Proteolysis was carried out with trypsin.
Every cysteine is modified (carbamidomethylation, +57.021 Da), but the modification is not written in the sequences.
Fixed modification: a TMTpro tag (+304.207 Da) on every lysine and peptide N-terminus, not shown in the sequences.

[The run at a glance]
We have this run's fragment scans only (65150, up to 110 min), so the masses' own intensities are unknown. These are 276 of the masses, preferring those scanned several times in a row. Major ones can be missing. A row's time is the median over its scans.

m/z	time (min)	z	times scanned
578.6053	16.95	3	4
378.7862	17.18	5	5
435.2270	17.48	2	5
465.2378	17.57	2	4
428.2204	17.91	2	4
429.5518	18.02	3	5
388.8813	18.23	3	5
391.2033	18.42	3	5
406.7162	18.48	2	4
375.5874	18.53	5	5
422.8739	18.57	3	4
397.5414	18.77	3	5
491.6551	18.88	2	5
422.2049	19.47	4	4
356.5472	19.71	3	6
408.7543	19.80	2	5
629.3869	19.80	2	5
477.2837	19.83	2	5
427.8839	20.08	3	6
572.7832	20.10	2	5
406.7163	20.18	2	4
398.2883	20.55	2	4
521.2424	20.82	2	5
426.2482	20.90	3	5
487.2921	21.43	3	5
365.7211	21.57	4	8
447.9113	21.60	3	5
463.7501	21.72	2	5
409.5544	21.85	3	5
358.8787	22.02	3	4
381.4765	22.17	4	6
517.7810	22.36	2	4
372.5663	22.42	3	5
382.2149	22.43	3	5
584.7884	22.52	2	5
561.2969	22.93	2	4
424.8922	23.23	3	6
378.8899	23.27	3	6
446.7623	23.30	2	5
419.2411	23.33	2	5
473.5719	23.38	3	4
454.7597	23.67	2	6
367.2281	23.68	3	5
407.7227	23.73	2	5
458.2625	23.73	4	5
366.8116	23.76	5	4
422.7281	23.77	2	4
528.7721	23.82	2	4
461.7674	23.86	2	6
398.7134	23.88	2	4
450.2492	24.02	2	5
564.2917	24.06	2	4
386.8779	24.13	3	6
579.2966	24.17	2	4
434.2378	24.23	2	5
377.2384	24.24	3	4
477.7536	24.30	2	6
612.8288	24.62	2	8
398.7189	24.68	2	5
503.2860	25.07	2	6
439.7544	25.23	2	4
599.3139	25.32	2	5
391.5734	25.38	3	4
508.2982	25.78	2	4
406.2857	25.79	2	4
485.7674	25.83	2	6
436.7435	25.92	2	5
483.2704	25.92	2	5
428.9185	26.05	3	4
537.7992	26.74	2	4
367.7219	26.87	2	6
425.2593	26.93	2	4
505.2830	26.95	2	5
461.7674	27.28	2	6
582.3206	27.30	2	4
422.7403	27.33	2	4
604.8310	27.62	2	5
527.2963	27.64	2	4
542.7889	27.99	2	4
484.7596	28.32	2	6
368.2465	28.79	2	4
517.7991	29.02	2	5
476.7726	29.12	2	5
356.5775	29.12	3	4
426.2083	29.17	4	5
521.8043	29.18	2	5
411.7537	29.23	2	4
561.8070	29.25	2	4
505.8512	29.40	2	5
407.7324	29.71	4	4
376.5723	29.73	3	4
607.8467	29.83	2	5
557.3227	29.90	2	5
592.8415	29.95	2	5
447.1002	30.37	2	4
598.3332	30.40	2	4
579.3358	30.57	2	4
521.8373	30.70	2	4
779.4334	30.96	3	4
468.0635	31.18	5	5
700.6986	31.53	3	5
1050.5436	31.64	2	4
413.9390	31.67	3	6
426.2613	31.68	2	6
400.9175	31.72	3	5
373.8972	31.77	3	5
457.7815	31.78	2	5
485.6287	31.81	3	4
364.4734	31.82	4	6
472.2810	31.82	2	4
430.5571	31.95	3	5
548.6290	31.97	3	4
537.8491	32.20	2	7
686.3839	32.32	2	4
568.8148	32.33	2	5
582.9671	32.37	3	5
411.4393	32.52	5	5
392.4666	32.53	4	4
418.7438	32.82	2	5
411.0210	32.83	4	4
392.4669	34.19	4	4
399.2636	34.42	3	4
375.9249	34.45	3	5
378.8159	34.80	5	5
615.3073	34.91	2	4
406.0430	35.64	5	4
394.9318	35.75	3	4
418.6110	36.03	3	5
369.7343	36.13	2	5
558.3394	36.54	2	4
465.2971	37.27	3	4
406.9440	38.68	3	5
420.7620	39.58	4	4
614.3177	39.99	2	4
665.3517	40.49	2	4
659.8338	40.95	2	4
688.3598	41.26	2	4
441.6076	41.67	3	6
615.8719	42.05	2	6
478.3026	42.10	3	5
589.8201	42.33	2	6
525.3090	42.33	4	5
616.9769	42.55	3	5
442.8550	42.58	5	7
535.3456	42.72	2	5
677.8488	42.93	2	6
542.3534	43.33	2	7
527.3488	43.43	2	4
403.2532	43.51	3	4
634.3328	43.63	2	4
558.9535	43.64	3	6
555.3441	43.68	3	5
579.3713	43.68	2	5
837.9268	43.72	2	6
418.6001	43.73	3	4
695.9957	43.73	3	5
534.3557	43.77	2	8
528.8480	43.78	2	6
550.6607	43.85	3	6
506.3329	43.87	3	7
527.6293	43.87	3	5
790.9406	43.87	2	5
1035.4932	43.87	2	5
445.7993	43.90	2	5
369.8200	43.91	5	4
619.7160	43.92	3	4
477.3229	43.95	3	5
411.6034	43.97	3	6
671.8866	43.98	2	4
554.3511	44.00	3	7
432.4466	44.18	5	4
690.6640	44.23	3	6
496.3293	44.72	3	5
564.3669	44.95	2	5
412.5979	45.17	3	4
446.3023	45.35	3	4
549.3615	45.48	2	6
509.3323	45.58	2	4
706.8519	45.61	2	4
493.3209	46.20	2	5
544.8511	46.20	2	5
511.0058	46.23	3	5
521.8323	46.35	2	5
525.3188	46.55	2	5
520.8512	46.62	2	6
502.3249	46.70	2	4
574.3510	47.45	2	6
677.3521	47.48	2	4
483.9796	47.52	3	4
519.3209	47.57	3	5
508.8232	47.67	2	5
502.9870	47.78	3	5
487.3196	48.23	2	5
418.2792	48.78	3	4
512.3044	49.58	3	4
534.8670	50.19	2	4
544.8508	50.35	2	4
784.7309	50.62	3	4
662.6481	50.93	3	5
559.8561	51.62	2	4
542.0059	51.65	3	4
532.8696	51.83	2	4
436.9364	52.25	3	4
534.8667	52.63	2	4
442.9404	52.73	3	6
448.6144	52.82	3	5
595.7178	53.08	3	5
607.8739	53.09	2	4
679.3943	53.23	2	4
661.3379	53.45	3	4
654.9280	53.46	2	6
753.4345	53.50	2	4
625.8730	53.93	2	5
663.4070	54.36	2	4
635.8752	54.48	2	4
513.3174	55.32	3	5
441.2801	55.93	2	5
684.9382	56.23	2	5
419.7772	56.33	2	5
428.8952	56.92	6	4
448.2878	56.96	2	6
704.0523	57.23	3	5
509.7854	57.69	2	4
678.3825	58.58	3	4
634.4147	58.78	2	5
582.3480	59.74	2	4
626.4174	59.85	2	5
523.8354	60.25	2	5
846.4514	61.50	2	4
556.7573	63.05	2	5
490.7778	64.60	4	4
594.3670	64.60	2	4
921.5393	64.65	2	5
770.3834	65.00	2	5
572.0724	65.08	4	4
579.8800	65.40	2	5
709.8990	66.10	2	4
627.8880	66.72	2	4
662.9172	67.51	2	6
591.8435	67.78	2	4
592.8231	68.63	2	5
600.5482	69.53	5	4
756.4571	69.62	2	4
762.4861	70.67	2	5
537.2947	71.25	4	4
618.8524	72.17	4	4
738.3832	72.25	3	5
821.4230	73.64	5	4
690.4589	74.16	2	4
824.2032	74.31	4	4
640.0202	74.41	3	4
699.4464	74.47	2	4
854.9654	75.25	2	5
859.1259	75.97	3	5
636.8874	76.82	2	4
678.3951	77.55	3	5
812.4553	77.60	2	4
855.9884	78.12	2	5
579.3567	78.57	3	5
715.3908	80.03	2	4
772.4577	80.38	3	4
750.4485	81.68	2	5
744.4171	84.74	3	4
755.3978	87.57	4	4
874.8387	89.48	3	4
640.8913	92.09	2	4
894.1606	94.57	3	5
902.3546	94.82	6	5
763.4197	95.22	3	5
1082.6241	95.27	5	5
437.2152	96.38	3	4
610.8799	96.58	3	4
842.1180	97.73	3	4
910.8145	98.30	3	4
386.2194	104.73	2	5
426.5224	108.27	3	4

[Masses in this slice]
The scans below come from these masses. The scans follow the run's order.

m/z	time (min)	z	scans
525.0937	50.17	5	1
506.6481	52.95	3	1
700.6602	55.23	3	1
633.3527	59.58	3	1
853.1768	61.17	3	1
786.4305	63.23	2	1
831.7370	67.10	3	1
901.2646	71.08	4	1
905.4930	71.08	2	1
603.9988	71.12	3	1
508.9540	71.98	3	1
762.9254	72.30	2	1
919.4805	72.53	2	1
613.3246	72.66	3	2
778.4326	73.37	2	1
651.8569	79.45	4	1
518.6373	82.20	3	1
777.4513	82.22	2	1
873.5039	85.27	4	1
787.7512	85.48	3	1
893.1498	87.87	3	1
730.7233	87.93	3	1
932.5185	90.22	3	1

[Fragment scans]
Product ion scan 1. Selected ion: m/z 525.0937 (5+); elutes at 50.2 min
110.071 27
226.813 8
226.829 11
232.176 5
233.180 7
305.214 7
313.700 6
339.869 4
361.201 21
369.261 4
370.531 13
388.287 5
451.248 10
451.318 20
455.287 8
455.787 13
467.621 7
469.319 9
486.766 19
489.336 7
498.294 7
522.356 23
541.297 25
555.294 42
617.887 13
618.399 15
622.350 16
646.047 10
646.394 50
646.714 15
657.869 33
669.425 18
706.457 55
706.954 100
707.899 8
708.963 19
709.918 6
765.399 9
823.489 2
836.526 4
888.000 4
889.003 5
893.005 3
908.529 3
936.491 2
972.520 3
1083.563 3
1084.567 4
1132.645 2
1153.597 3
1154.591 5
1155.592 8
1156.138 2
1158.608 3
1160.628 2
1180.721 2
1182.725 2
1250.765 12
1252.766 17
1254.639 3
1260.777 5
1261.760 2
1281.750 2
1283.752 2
Ions assigned: y_6++ at 498.294 | y_8++ +FT at 622.350 | y_9++ +A at 657.869 | b_2+ +LA at 489.336 | b_3++ +H at 313.700 | b_6++ +AM[Oxidation]G at 451.248 | b_7+ +A at 972.520 | b_7++ at 486.766 | b_8++ +H at 555.294 | b_8+++ at 370.531 | b_7-CH4SO+ at 908.529 | immonium H at 110.071 | tag ion at 305.214
Best match: LAHAM[Oxidation]GAHVVAFTTSEAKR
Probability correct: 99%

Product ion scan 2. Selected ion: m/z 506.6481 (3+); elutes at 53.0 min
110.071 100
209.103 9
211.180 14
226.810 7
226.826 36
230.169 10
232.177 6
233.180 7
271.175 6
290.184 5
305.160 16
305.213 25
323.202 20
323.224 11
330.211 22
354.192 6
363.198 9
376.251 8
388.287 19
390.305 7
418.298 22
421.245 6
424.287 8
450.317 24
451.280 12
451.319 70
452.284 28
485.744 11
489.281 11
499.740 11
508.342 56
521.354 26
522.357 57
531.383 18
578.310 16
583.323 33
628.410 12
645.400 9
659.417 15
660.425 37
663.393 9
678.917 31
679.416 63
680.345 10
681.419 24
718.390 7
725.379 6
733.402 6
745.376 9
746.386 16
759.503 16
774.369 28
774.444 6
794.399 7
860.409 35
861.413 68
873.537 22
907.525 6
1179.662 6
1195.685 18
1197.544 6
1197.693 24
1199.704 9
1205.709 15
Ions assigned: y_1+ +K at 451.319 | y_2+ +G at 508.342 | y_3+ +H at 645.400 | y_3++ at 323.202 | b_1+ +I at 418.298 | b_2+ +L at 531.383 | b_3+ +E at 660.425 | b_5+ +VN at 873.537 | y_5-NH3++ at 421.245 | a_1+ at 390.305 | immonium H at 110.071 | tag ion at 305.213
Best match: ILEVNHGK
Probability correct: 99%
Probably mixed in: FMYDHAK/3 at m/z 507.28, with y_2+ at 522.357 | b_2+ at 583.323 | y_3+ at 659.417 | b_3+ at 746.386 | y_4+ at 774.444 | b_4+ at 861.413

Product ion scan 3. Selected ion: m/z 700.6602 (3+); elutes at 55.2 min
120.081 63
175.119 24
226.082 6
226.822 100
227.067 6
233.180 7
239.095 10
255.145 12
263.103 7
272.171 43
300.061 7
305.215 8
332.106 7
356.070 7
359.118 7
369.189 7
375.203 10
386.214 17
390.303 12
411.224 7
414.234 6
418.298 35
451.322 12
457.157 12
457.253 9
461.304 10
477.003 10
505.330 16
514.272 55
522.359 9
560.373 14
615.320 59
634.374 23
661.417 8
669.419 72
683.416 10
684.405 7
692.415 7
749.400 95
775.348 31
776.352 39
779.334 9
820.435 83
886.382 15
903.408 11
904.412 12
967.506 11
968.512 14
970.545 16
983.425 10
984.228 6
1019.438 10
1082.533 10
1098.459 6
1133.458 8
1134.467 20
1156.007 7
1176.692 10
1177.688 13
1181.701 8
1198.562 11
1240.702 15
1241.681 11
Ions assigned: y_1+ +R at 175.119 | y_2+ +P at 272.171 | y_3+ +N at 386.214 | y_4+ +A at 457.253 | y_5+ +G at 514.272 | y_6+ +T at 615.320 | y_7+ +C at 775.348 | y_8+ +Q at 903.408 | y_10+ +DD at 1133.458 | b_1+ +L at 418.298 | b_2+ +S at 505.330 | b_3+ +E at 634.374 | b_4+ +D at 749.400 | b_5+ +A at 820.435 | b_6+ +F at 967.506 | b_7+ +D at 1082.533 | y_2-NH3+ at 255.145 | y_3-NH3+ at 369.189 | y_8-NH3+ at 886.382 | a_1+ at 390.303 | int. FD at 263.103 | int. SED at 332.106 | int. DDQ at 359.118 | immonium F at 120.081 | tag ion at 305.215 | y_8+ M+1 at 904.412
Best match: LSEDAFDDQCTGANPR
Probability correct: 99%

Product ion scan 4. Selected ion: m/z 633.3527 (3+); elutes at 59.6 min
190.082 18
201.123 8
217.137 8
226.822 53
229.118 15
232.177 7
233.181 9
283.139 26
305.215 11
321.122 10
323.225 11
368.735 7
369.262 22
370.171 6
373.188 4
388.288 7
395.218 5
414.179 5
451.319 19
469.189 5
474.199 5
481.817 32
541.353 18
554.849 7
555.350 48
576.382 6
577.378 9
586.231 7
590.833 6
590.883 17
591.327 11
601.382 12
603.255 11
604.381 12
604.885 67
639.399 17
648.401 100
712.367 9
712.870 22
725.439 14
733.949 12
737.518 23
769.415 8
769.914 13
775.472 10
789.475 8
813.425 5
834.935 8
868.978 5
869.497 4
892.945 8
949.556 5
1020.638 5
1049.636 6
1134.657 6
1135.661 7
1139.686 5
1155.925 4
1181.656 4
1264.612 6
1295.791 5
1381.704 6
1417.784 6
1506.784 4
Ions assigned: y_2+ +GN at 190.082 | y_3+ +M at 321.122 | y_6+ +PGQ at 603.255 | b_1+ +K at 737.518 | b_1++ at 369.262 | b_3++ +PQ at 481.817 | b_4++ +F at 555.350 | b_5++ +V at 604.885 | b_6+ +S at 1295.791 | b_6++ at 648.401 | b_8++ +PG at 725.439 | b_9++ +Q at 789.475 | y_6-NH3+ at 586.231 | b_6-H2O++ at 639.399 | int. PGQ at 283.139 | int. SPGQ at 370.171 | int. PQF at 373.188 | int. PGQM at 414.179 | tag ion at 305.215
Best match: KPQFVSPGQMGN
Probability correct: 99%

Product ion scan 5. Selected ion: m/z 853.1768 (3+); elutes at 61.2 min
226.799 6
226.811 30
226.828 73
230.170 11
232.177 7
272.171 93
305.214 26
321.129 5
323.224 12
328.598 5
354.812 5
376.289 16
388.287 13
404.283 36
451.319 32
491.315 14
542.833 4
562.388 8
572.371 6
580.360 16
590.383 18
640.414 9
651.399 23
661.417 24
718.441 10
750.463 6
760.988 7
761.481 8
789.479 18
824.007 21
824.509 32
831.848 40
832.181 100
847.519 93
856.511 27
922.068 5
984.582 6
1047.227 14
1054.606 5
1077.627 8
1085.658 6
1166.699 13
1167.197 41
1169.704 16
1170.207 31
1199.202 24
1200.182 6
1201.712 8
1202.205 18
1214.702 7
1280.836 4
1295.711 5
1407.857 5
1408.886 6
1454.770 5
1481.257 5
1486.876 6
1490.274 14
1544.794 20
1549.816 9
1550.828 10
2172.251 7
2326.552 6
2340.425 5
Ions assigned: y_1+ +K at 451.319 | y_2+ +E at 580.360 | y_3+ +A at 651.399 | y_4+ +V at 750.463 | y_5+ +P at 847.519 | y_6++ +K at 640.414 | y_8++ +LQ at 760.988 | y_13++ at 984.582 | y_15++ +SV at 1077.627 | b_1+ +V at 404.283 | b_2+ +S at 491.315 | b_3+ +V at 590.383 | b_4+ +A at 661.417 | b_5+ +G at 718.441 | b_6+ +A at 789.479 | b_3-H2O+ at 572.371 | b_10-CH4SO+ at 1214.702 | a_1+ at 376.289 | a_3+ at 562.388 | a_6+ at 761.481 | parent-CH4SO+++ at 831.848 | tag ion at 305.214 | parent-CH4SO+++ M+1 at 832.181
Best match: VSVAGAM[Oxidation]TLQKPVAEK
Probability correct: 99%

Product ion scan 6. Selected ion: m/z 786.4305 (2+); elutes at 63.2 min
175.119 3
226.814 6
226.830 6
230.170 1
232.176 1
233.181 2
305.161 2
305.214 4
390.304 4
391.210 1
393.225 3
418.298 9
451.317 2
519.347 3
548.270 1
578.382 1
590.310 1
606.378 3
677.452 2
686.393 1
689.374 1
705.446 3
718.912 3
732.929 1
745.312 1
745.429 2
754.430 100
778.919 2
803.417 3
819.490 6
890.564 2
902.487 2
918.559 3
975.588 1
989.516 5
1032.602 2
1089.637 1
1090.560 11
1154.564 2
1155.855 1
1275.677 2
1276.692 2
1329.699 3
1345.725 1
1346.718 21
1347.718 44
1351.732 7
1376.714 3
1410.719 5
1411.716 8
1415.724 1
Ions assigned: y_1+ +R at 175.119 | y_3+ +AF at 393.225 | y_11+ at 1154.564 | b_1+ +I at 418.298 | b_2+ +T at 519.347 | b_3+ +S at 606.378 | b_4+ +V at 705.446 | b_5+ +N at 819.490 | b_6+ +V at 918.559 | b_7+ +G at 975.588 | b_8+ +G at 1032.602 | y_2-NH3+ at 305.161 | y_7-CH4SO+ at 689.374 | y_8-CH4SO+ at 803.417 | y_9-CH4SO+ at 902.487 | y_10-CH4SO+ at 989.516 | y_11-CH4SO+ at 1090.560 | a_1+ at 390.304 | a_3+ at 578.382 | a_4+ at 677.452 | a_6+ at 890.564 | parent-CH4SO++ at 754.430 | tag ion at 305.214
Best match: ITSVNVGGM[Oxidation]AFR
Probability correct: 90%

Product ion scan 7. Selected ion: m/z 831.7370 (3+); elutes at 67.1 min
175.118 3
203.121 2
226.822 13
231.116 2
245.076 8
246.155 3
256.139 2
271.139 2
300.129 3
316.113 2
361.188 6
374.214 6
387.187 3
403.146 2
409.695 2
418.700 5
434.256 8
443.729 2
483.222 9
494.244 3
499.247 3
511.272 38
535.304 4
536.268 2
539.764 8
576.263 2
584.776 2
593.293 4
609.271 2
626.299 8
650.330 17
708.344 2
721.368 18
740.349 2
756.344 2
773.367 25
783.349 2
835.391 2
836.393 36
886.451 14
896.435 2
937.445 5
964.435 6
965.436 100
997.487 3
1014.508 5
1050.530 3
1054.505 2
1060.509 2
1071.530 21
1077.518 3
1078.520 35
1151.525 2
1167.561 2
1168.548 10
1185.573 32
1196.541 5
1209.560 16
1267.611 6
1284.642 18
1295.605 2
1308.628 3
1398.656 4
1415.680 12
Ions assigned: y_1+ +R at 175.118 | y_2+ +A at 246.155 | y_3+ +Q at 374.214 | y_4+ +H at 511.272 | y_4++ at 256.139 | y_5+ +D at 626.299 | y_6+ +F at 773.367 | y_6++ at 387.187 | y_7+ +I at 886.451 | y_7++ at 443.729 | y_8+ +Q at 1014.508 | y_9+ +G at 1071.530 | y_9++ at 536.268 | y_10+ +N at 1185.573 | y_10++ at 593.293 | y_11+ +V at 1284.642 | y_12+ +M at 1415.680 | y_12++ at 708.344 | b_1+ +E at 434.256 | b_2+ +T at 535.304 | b_3+ +D at 650.330 | b_4+ +A at 721.368 | b_5+ +D at 836.393 | b_6+ +E at 965.436 | b_7+ +I at 1078.520 | b_8+ +M at 1209.560 | b_9+ +V at 1308.628 | y_4-NH3+ at 494.244 | y_5-NH3+ at 609.271 | y_6-NH3+ at 756.344 | y_8-NH3+ at 997.487 | y_8-NH3++ at 499.247 | y_9-NH3+ at 1054.505 | y_10-H2O+ at 1167.561 | y_10-NH3+ at 1168.548 | y_10-NH3++ at 584.776 | y_11-NH3+ at 1267.611 | y_12-NH3+ at 1398.656 | b_18-NH3++ at 1151.525 | a_6+ at 937.445 | a_7+ at 1050.530 | int. MV-CO at 203.121 | int. MV at 231.116 | int. DE at 245.076 | int. VNG at 271.139 | int. NGQ at 300.129 | int. ADE at 316.113 | int. TDAD at 403.146
Best match: ETDADEIMVNGQIFDHQAR
Probability correct: 99%

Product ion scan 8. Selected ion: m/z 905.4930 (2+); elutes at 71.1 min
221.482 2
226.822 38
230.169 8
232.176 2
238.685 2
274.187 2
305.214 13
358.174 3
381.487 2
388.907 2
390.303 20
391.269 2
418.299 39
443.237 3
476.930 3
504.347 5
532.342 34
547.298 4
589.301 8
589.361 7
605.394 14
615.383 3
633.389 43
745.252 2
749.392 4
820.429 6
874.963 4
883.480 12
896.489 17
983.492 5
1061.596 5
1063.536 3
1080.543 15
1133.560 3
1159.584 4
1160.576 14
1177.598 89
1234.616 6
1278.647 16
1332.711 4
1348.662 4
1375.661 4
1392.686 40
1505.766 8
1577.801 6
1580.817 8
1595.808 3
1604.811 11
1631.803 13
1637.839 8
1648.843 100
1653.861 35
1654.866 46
Ions assigned: y_2+ +VR at 274.187 | y_4+ +SW at 547.298 | y_6+ +TT at 749.392 | y_7+ +A at 820.429 | y_8+ +Y at 983.492 | y_9+ +P at 1080.543 | y_10+ +P at 1177.598 | y_10++ at 589.301 | y_11+ +T at 1278.647 | y_12+ +N at 1392.686 | b_1+ +L at 418.299 | b_2+ +N at 532.342 | b_3+ +T at 633.389 | b_7+ at 1061.596 | y_3-NH3+ at 443.237 | y_10-H2O+ at 1159.584 | y_10-NH3+ at 1160.576 | y_12-NH3+ at 1375.661 | b_3-H2O+ at 615.383 | b_10-H2O+ at 1332.711 | a_1+ at 390.303 | a_2+ at 504.347 | a_3+ at 605.394 | parent-H2O++ at 896.489 | int. PPY at 358.174 | tag ion at 305.214
Best match: LNTPPYATTSWVR
Probability correct: 99%

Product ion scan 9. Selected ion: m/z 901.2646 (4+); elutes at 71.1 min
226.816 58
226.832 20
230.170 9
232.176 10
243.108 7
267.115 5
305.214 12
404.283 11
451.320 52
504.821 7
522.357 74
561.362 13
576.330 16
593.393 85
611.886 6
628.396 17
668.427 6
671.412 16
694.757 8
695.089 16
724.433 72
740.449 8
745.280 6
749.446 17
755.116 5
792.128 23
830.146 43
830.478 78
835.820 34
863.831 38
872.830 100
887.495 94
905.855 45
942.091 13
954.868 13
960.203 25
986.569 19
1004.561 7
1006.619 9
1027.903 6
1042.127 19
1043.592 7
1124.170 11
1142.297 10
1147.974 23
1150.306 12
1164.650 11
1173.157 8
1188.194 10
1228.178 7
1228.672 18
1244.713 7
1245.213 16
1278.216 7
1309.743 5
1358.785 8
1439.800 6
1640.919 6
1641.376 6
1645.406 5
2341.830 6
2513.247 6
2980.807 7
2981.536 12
Ions assigned: y_1+ +K at 451.320 | y_2+ +A at 522.357 | y_3+ +A at 593.393 | y_4+ +M at 724.433 | y_5+ +Y at 887.495 | y_6+ +V at 986.569 | y_8+ +NQ at 1228.672 | b_1+ +V at 404.283 | b_3+ +GD at 576.330 | b_4++ +K at 504.821 | b_5++ +I at 561.362 | b_6++ +T at 611.886 | b_7++ +L at 668.427 | b_9++ +KD at 942.091 | b_9+++ at 628.396 | b_10++ +E at 1006.619 | b_10+++ at 671.412 | b_11++ +A at 1042.127 | b_11+++ at 695.089 | b_12+++ +Y at 749.446 | b_13+++ +Q at 792.128 | b_14++ +N at 1244.713 | b_14+++ at 830.146 | b_15+++ +Q at 872.830 | b_16+++ +V at 905.855 | b_17++ +Y at 1439.800 | b_17+++ at 960.203 | int. QN at 243.108 | tag ion at 305.214 | b_14+++ M+1 at 830.478 | b_14++ M+1 at 1245.213
Best match: VGDKITLKDEAYQNQVYMAAK
Probability correct: 99%

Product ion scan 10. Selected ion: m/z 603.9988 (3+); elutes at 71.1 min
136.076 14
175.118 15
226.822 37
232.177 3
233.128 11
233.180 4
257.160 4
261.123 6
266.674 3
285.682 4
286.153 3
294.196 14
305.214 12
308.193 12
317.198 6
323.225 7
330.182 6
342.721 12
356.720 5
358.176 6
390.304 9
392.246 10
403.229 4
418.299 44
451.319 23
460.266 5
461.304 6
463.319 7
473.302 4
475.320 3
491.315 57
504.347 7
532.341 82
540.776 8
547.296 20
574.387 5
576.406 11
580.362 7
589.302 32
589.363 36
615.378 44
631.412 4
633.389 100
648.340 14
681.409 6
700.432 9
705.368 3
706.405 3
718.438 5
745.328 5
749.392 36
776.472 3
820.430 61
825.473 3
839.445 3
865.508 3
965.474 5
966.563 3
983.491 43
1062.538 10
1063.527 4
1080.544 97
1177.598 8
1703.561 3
The same neutral mass as scan 8, at another charge and at about the same time. Shared peaks include that scan's b_3+, y_4+, y_6+, y_7+, y_8+, y_9+, y_10+ and y_10++.
Ions assigned: y_1+ +R at 175.118 | y_3+ +WV at 460.266 | y_4+ +S at 547.296 | y_5+ +T at 648.340 | y_6+ +T at 749.392 | y_7+ +A at 820.430 | y_8+ +Y at 983.491 | y_9+ +P at 1080.544 | y_9++ at 540.776 | y_10+ +P at 1177.598 | y_10++ at 589.302 | b_1+ +L at 418.299 | b_2+ +N at 532.341 | b_3+ +T at 633.389 | y_2-NH3+ at 257.160 | y_8-H2O+ at 965.474 | y_9-H2O+ at 1062.538 | y_9-NH3+ at 1063.527 | b_3-H2O+ at 615.378 | a_1+ at 390.304 | a_2+ at 504.347 | int. PY-CO at 233.128 | int. PY at 261.123 | int. WV at 286.153 | int. PPY at 358.176 | immonium Y at 136.076 | tag ion at 305.214
Best match: LNTPPYATTSWVR
Probability correct: 99%

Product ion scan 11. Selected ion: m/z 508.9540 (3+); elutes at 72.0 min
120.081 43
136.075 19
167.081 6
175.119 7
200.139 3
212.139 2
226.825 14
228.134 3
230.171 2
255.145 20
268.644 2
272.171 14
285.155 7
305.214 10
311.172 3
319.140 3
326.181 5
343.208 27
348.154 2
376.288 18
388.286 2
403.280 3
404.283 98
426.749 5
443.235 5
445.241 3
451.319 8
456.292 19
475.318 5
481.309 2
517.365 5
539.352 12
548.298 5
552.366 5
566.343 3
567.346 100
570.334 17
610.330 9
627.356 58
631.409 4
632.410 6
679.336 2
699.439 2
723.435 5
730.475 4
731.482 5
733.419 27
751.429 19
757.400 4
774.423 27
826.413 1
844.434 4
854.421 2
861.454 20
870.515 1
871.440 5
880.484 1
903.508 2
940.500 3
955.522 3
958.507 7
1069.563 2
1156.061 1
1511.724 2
Ions assigned: y_1+ +R at 175.119 | y_2+ +P at 272.171 | y_3+ +A at 343.208 | y_4+ +L at 456.292 | y_5+ +N at 570.334 | y_6+ +G at 627.356 | y_7+ +F at 774.423 | y_8+ +S at 861.454 | y_9+ +P at 958.507 | b_1+ +V at 404.283 | b_2+ +Y at 567.346 | b_4+ +PS at 751.429 | b_6+ +FG at 955.522 | b_7+ +N at 1069.563 | y_2-NH3+ at 255.145 | y_3-NH3+ at 326.181 | y_6-NH3+ at 610.330 | y_7-NH3+ at 757.400 | y_8-NH3+ at 844.434 | y_9-H2O+ at 940.500 | b_4-H2O+ at 733.419 | b_5-H2O+ at 880.484 | a_1+ at 376.288 | a_2+ at 539.352 | a_4+ at 723.435 | int. NL-CO at 200.139 | int. NL at 228.134 | int. GNL at 285.155 | int. FGN at 319.140 | int. YPS at 348.154 | immonium F at 120.081 | immonium Y at 136.075 | tag ion at 305.214
Best match: VYPSFGNLAPR
Probability correct: 99%

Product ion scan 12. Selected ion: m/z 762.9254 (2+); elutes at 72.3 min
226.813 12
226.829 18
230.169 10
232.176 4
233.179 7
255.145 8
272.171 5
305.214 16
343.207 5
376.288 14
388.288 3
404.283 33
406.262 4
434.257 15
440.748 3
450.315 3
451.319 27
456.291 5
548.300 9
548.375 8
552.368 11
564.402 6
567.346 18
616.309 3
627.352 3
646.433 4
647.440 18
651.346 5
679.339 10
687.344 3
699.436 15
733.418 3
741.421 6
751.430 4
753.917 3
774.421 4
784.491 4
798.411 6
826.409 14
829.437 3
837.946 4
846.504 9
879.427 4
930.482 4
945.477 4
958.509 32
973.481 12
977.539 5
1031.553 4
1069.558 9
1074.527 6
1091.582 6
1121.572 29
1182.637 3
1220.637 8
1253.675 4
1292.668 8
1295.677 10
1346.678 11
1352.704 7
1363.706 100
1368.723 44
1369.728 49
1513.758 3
Same neutral mass as scan 11, at another charge and at about the same time. The peaks in common include scan 11's b_4+, b_7+, y_2+, y_3+, y_4+, y_6+, y_7+ and y_9+.
Ions assigned: y_2+ +PR at 272.171 | y_3+ +A at 343.207 | y_4+ +L at 456.291 | y_6+ +GN at 627.352 | y_7+ +F at 774.421 | y_9+ +PS at 958.509 | y_10+ +Y at 1121.572 | b_1+ +V at 404.283 | b_2+ +Y at 567.346 | b_4+ +PS at 751.430 | b_7+ +FGN at 1069.558 | b_8+ +L at 1182.637 | b_9+ +A at 1253.675 | y_2-NH3+ at 255.145 | b_4-H2O+ at 733.418 | a_1+ at 376.288 | parent-H2O++ at 753.917 | int. PSFGNL at 616.309 | tag ion at 305.214
Best match: VYPSFGNLAPR
Probability correct: 99%

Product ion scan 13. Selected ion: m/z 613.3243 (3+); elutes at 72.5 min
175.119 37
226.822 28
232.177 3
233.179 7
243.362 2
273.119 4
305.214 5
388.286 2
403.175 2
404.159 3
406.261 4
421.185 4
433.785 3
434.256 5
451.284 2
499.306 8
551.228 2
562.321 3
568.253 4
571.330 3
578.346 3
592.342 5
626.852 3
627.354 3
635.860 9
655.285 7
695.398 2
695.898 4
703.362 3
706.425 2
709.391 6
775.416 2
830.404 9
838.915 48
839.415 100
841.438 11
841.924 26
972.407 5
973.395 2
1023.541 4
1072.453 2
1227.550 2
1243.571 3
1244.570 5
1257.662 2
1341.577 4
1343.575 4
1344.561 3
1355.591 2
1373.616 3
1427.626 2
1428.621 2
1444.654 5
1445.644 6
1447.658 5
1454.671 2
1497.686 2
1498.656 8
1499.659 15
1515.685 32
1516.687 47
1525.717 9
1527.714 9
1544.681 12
Ions assigned: y_1+ +R at 175.119 | y_3+ +MD at 421.185 | y_4+ +F at 568.253 | y_5+ +S at 655.285 | y_7+ +MW at 972.407 | b_1+ +E at 434.256 | b_2++ +K at 433.785 | b_3++ +M at 499.306 | b_4++ +W at 592.342 | b_5++ +S at 635.860 | b_6++ +F at 709.391 | y_2-NH3+ at 273.119 | y_3-H2O+ at 403.175 | y_3-NH3+ at 404.159 | y_4-NH3+ at 551.228 | b_5-H2O++ at 626.852 | a_1+ at 406.261 | tag ion at 305.214 | b_5-H2O++ M+1 at 627.354
Best match: EKMWSFMDR
Probability correct: 99%

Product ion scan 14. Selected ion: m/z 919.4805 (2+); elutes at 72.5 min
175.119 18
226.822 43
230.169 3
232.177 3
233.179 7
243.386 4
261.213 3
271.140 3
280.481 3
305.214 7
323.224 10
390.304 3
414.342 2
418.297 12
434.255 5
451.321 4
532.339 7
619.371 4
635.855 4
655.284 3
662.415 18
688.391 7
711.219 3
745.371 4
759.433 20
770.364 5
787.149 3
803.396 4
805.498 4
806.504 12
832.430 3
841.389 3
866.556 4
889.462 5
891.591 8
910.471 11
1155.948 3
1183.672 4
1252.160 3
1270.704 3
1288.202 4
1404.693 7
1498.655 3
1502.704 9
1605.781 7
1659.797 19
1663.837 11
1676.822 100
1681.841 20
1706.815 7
Same neutral mass as scan 13, at another charge and at about the same time. The peaks in common include scan 13's b_1+, b_5++, y_1+ and y_5+.
Ions assigned: y_1+ +R at 175.119 | y_5+ at 655.284 | y_8+ +KMW at 1404.693 | b_1+ +E at 434.255 | b_2+ +K at 866.556 | b_4+ +MW at 1183.672 | b_5+ +S at 1270.704 | b_5++ at 635.855 | b_8+ +FMD at 1663.837 | b_8++ at 832.430 | parent-H2O++ at 910.471 | tag ion at 305.214
Best match: EKMWSFMDR
Probability correct: 95%

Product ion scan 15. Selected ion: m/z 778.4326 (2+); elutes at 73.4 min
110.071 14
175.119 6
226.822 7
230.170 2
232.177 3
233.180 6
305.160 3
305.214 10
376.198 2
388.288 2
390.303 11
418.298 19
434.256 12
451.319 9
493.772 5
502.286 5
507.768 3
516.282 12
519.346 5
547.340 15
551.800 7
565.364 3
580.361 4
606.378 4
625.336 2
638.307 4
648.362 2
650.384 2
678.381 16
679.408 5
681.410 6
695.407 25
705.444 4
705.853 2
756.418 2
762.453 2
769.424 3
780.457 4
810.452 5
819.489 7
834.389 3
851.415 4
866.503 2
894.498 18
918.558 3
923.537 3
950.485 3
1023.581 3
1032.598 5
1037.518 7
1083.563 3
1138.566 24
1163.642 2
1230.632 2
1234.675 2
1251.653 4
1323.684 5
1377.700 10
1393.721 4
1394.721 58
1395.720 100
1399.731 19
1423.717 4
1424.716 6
Against scan 6, the neutral mass is about 16.00 Da lighter. Recurring here: scan 6's b_1+, b_2+, b_3+, b_4+, b_5+, b_6+, b_8+ and y_1+. Moved by the same mass: scan 6's y_11+ to 1138.566.
Ions assigned: y_1+ +R at 175.119 | y_6+ at 638.307 | y_8+ +NV at 851.415 | y_9+ +V at 950.485 | y_10+ +S at 1037.518 | y_11+ +T at 1138.566 | b_1+ +I at 418.298 | b_2+ +T at 519.346 | b_3+ +S at 606.378 | b_4+ +V at 705.444 | b_5+ +N at 819.489 | b_6+ +V at 918.558 | b_8+ +GG at 1032.598 | b_9+ +M at 1163.642 | b_10+ +A at 1234.675 | y_2-NH3+ at 305.160 | y_3-NH3+ at 376.198 | y_8-NH3+ at 834.389 | a_1+ at 390.303 | parent-H2O++ at 769.424 | tag ion at 305.214
Best match: ITSVNVGGMAFR
Probability correct: 99%

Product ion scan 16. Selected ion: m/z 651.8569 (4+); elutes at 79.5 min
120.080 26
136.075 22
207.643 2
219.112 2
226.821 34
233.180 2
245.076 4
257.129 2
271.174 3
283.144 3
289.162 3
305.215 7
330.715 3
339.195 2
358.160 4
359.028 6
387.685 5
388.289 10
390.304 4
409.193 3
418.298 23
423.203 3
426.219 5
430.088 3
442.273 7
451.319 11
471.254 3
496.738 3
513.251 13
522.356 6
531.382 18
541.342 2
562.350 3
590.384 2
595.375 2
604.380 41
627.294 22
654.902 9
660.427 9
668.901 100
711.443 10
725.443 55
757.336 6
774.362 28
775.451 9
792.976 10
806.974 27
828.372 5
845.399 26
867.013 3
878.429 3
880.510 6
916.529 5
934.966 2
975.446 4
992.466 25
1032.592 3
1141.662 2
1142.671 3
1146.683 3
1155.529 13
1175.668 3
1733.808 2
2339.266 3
Ions assigned: y_2+ +NR at 289.162 | y_3+ +H at 426.219 | y_4+ +S at 513.251 | y_4++ at 257.129 | y_5+ +N at 627.294 | y_6+ +F at 774.362 | y_6++ at 387.685 | y_7+ +A at 845.399 | y_7++ at 423.203 | y_8+ +F at 992.466 | y_8++ at 496.738 | y_9+ +Y at 1155.529 | b_1+ +I at 418.298 | b_2+ +L at 531.382 | b_3+ +E at 660.427 | b_4+ +D at 775.451 | b_5++ +K at 604.380 | b_6++ +E at 668.901 | b_7++ +L at 725.443 | b_8++ +Y at 806.974 | b_9++ +F at 880.510 | y_3-NH3+ at 409.193 | y_6-NH3+ at 757.336 | y_7-NH3+ at 828.372 | y_8-NH3+ at 975.446 | b_5-H2O++ at 595.375 | a_1+ at 390.304 | int. FA at 219.112 | int. ED at 245.076 | int. LED at 358.160 | int. KE at 562.350 | immonium F at 120.080 | immonium Y at 136.075 | tag ion at 305.215
Best match: ILEDKELYFAFNSHNR
Probability correct: 99%

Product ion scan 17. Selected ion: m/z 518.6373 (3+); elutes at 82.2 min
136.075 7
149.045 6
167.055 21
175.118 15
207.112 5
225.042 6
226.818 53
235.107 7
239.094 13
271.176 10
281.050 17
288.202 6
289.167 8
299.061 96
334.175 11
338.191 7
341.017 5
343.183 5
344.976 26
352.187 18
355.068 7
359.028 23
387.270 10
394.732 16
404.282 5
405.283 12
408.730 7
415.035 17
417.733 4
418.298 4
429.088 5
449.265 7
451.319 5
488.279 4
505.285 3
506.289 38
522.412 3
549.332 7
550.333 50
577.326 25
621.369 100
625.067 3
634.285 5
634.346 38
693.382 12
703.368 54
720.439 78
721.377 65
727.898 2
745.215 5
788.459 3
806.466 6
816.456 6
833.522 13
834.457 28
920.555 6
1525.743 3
Ions assigned: y_1+ +R at 175.118 | y_2+ +L at 288.202 | y_3+ +V at 387.270 | y_4+ +Y at 550.333 | y_5+ +A at 621.369 | y_6+ +V at 720.439 | y_7+ +L at 833.522 | y_8+ +S at 920.555 | b_2+ +GS at 449.265 | b_3+ +G at 506.289 | b_4+ +A at 577.326 | b_5+ +G at 634.346 | b_6+ +S at 721.377 | b_7+ +L at 834.457 | y_2-NH3+ at 271.176 | b_3-H2O+ at 488.279 | b_6-H2O+ at 703.368 | b_7-H2O+ at 816.456 | a_4+ at 549.332 | a_6+ at 693.382 | a_7+ at 806.466 | int. AY-CO at 207.112 | int. AY at 235.107 | int. VAY at 334.175 | immonium Y at 136.075
Best match: GSGAGSLVAYVLR
Probability correct: 99%

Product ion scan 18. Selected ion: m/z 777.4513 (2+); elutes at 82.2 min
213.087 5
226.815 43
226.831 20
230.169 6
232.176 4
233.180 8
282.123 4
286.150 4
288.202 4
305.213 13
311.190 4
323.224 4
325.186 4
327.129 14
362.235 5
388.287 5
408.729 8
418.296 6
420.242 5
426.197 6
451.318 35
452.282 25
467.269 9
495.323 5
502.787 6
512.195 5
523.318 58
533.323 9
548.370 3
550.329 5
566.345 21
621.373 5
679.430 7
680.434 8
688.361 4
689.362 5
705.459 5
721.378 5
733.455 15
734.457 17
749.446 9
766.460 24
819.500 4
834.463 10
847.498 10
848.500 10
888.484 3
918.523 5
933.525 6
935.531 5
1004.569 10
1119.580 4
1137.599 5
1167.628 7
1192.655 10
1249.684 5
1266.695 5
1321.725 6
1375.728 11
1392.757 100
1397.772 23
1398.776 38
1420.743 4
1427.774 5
The same neutral mass as scan 17, in a different charge state and at about the same time. The peaks in common include that scan's b_6+, b_7+, y_2+, y_4+ and y_5+.
Ions assigned: y_2+ +LR at 288.202 | y_4+ +YV at 550.329 | y_5+ +A at 621.373 | y_12+ at 1192.655 | b_1+ +G at 362.235 | b_6+ at 721.378 | b_7+ +L at 834.463 | b_8+ +V at 933.525 | b_9+ +A at 1004.569 | b_10+ +Y at 1167.628 | b_11+ +V at 1266.695 | tag ion at 305.213
Best match: GSGAGSLVAYVLR
Probability correct: 90%

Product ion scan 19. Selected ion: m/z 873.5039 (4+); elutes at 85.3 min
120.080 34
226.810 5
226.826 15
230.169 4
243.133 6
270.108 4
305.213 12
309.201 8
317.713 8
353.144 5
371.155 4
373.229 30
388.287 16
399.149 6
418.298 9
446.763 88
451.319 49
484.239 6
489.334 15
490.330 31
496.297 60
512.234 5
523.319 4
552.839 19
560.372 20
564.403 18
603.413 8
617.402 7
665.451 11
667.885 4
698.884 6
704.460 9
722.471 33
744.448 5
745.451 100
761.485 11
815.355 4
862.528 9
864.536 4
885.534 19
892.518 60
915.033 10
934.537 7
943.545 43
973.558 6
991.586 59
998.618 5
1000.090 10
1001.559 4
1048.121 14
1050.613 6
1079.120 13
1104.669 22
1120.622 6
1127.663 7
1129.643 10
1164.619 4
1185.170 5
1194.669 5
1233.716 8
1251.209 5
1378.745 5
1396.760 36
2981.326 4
Ions assigned: y_1+ +K at 451.319 | y_2+ +I at 564.403 | y_3+ +T at 665.451 | y_4+ +G at 722.471 | y_5+ +Y at 885.534 | y_6+ +L at 998.618 | y_7+ +E at 1127.663 | y_10+ +PGD at 1396.760 | y_10++ at 698.884 | y_11++ +K at 915.033 | y_12++ +G at 943.545 | y_13++ +I at 1000.090 | y_14++ +T at 1050.613 | y_15++ +G at 1079.120 | y_16++ +T at 1129.643 | y_23+++ at 1001.559 | b_1+ +L at 418.298 | b_2+ +A at 489.334 | b_3+ +A at 560.372 | b_5+ +GQ at 745.451 | b_6+ +F at 892.518 | b_7+ +V at 991.586 | b_8+ +I at 1104.669 | b_9+ +E at 1233.716 | b_15++ at 1048.121 | y_4-H2O+ at 704.460 | y_10-H2O+ at 1378.745 | y_12-H2O++ at 934.537 | y_17-H2O++ at 1185.170 | int. IE at 243.133 | int. PGD at 270.108 | int. PGDE at 399.149 | int. GK at 490.330 | int. PGDEL at 512.234 | int. IGK at 603.413 | immonium F at 120.080 | tag ion at 305.213
Best match: LAAGQFVIETGTIGKPGDELYGTIK
Probability correct: 99%

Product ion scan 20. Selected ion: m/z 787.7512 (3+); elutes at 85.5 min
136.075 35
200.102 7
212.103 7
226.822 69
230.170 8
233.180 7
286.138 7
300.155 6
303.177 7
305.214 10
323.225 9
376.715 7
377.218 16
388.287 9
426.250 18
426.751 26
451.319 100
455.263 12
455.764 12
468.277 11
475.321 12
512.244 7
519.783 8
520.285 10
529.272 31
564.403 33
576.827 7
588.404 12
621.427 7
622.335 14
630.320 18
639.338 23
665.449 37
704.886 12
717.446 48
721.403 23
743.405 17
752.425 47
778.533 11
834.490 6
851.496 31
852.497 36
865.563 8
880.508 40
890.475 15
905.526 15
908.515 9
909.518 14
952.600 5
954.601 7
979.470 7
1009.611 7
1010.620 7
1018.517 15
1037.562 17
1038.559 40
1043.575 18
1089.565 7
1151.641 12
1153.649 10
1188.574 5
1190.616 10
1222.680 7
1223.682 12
Ions assigned: y_2+ +QR at 303.177 | y_4+ +PE at 529.272 | y_5+ +T at 630.320 | y_6+ +L at 743.405 | y_7+ +F at 890.475 | y_9+ +AQ at 1089.565 | y_10+ +T at 1190.616 | b_2+ +GL at 475.321 | b_3+ +L at 588.404 | b_4+ +E at 717.446 | b_5+ +Y at 880.508 | b_6+ +Y at 1043.575 | y_4-NH3+ at 512.244 | immonium Y at 136.075 | tag ion at 305.214
Best match: GLLEYYQTAQFLTPEQR
Probability correct: 99%
Probably mixed in: YGNLVGELAQGSSLTIK/3 at m/z 786.79, with y_1+ at 451.319 | y_2+ at 564.403 | b_3+ at 639.338 | y_3+ at 665.449 | b_4+ at 752.425 | y_4+ at 778.533 | b_5+ at 851.496 | y_5+ at 865.563 | b_6+ at 908.515 | y_6+ at 952.600 | b_7+ at 1037.562

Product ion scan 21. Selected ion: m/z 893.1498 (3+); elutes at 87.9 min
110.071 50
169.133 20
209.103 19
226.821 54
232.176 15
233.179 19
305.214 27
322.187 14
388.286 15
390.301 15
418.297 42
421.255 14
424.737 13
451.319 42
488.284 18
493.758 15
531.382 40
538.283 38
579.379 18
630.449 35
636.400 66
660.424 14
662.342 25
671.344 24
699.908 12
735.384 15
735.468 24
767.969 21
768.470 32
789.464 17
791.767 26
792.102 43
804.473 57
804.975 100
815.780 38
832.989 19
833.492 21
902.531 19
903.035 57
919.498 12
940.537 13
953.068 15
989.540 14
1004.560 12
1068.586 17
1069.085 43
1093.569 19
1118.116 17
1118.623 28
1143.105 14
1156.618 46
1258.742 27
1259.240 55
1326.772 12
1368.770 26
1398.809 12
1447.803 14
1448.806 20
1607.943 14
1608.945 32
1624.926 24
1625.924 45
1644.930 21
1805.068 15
Ions assigned: y_1+ +K at 451.319 | y_3+ +GA at 579.379 | y_4+ +G at 636.400 | y_5+ +V at 735.468 | b_4+ at 735.384 | b_8+ at 1093.569 | tag ion at 305.214
Best match: VESDLSSAFTMASAGALVGGAK
Probability correct: 90%

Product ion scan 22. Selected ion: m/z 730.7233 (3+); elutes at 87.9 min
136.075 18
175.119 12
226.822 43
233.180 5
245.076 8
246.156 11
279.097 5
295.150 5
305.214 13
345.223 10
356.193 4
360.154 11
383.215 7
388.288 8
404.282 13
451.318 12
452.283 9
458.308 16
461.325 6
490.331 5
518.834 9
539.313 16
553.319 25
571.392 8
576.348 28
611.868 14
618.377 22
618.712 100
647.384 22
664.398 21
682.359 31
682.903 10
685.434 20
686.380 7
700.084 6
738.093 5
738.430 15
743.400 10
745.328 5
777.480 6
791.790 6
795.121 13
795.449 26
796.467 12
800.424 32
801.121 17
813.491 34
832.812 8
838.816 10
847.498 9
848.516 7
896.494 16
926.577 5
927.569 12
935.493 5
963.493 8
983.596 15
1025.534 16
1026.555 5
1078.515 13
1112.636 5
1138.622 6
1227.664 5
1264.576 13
Ions assigned: y_1+ +R at 175.119 | y_2+ +A at 246.156 | y_3+ +V at 345.223 | y_4+ +L at 458.308 | y_5+ +I at 571.392 | y_6+ +N at 685.434 | y_7+ +Q at 813.491 | y_8+ +I at 926.577 | y_9+ +G at 983.596 | y_10+ +E at 1112.636 | y_11+ +D at 1227.664 | b_1+ +F at 452.283 | b_2+ +S at 539.313 | b_3+ +F at 686.380 | b_4+ +G at 743.400 | b_5+ +G at 800.424 | b_6+ +Y at 963.493 | b_7+ +D at 1078.515 | b_9+ +EG at 1264.576 | y_7-NH3+ at 796.467 | a_6+ at 935.493 | int. IQN at 356.193 | immonium Y at 136.075 | tag ion at 305.214
Best match: FSFGGYDEGIQNILVAR
Probability correct: 99%
Probably mixed in: KAIDDAAAGKPFDTSLLETLEGLAHR/5 at m/z 731.22, with y_3+ at 383.215 | y_5+ at 553.319 | y_6+ at 682.359 | y_7+ at 795.449 | y_8+ at 896.494 | y_9+ at 1025.534 | y_10+ at 1138.622

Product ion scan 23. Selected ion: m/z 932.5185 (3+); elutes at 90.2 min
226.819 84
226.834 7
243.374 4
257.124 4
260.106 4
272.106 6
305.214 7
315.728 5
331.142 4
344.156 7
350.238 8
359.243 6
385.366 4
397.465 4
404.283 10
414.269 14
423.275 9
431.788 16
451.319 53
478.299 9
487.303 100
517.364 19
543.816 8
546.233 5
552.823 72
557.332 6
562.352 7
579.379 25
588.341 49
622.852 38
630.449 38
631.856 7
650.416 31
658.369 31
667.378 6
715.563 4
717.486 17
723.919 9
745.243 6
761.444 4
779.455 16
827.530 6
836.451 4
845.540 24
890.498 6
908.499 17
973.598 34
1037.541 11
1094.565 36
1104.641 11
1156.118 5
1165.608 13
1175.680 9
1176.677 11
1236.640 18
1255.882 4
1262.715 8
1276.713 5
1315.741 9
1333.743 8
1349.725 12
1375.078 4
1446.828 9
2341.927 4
Ions assigned: y_1+ +K at 451.319 | y_2+ +Q at 579.379 | y_3+ +A at 650.416 | y_4+ +E at 779.455 | y_5+ +E at 908.499 | y_6+ +Q[Deamidated] at 1037.541 | y_7+ +G at 1094.565 | y_8+ +A at 1165.608 | y_9+ +A at 1236.640 | y_10+ +I at 1349.725 | b_1+ +V at 404.283 | b_2+ +I at 517.364 | b_3+ +L at 630.449 | b_4+ +S at 717.486 | b_5+ +Q at 845.540 | b_6+ +Q at 973.598 | b_7+ +M at 1104.641 | b_8+ +A at 1175.680 | b_9+ +S at 1262.715 | b_10+ +A at 1333.743 | b_11+ +I at 1446.828 | y_2-NH3+ at 562.352 | y_4-H2O+ at 761.444 | y_5-H2O+ at 890.498 | b_5-H2O+ at 827.530 | b_10-H2O+ at 1315.741 | int. QQ at 257.124 | int. QM at 260.106 | int. QMA at 331.142 | int. SQQ at 344.156 | tag ion at 305.214 | b_8+ M+1 at 1176.677
Best match: VILSQQMASAIIAAGQ[Deamidated]EEAQK
Probability correct: 99%

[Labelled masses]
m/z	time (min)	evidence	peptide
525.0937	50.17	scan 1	LAHAM[Oxidation]GAHVVAFTTSEAKR
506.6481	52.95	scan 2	ILEVNHGK
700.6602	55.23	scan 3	LSEDAFDDQCTGANPR
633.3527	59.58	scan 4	KPQFVSPGQMGN
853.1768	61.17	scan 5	VSVAGAM[Oxidation]TLQKPVAEK
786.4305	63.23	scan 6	ITSVNVGGM[Oxidation]AFR
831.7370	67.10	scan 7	ETDADEIMVNGQIFDHQAR
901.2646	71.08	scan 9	VGDKITLKDEAYQNQVYMAAK
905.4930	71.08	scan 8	LNTPPYATTSWVR
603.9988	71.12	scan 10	LNTPPYATTSWVR
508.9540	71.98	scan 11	VYPSFGNLAPR
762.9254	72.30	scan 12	VYPSFGNLAPR
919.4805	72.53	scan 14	EKMWSFMDR
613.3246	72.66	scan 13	EKMWSFMDR
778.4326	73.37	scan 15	ITSVNVGGMAFR
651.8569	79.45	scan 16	ILEDKELYFAFNSHNR
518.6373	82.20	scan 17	GSGAGSLVAYVLR
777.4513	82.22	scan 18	GSGAGSLVAYVLR
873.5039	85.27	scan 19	LAAGQFVIETGTIGKPGDELYGTIK
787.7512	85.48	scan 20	GLLEYYQTAQFLTPEQR
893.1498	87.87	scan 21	VESDLSSAFTMASAGALVGGAK
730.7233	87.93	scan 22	FSFGGYDEGIQNILVAR
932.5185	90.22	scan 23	VILSQQMASAIIAAGQ[Deamidated]EEAQK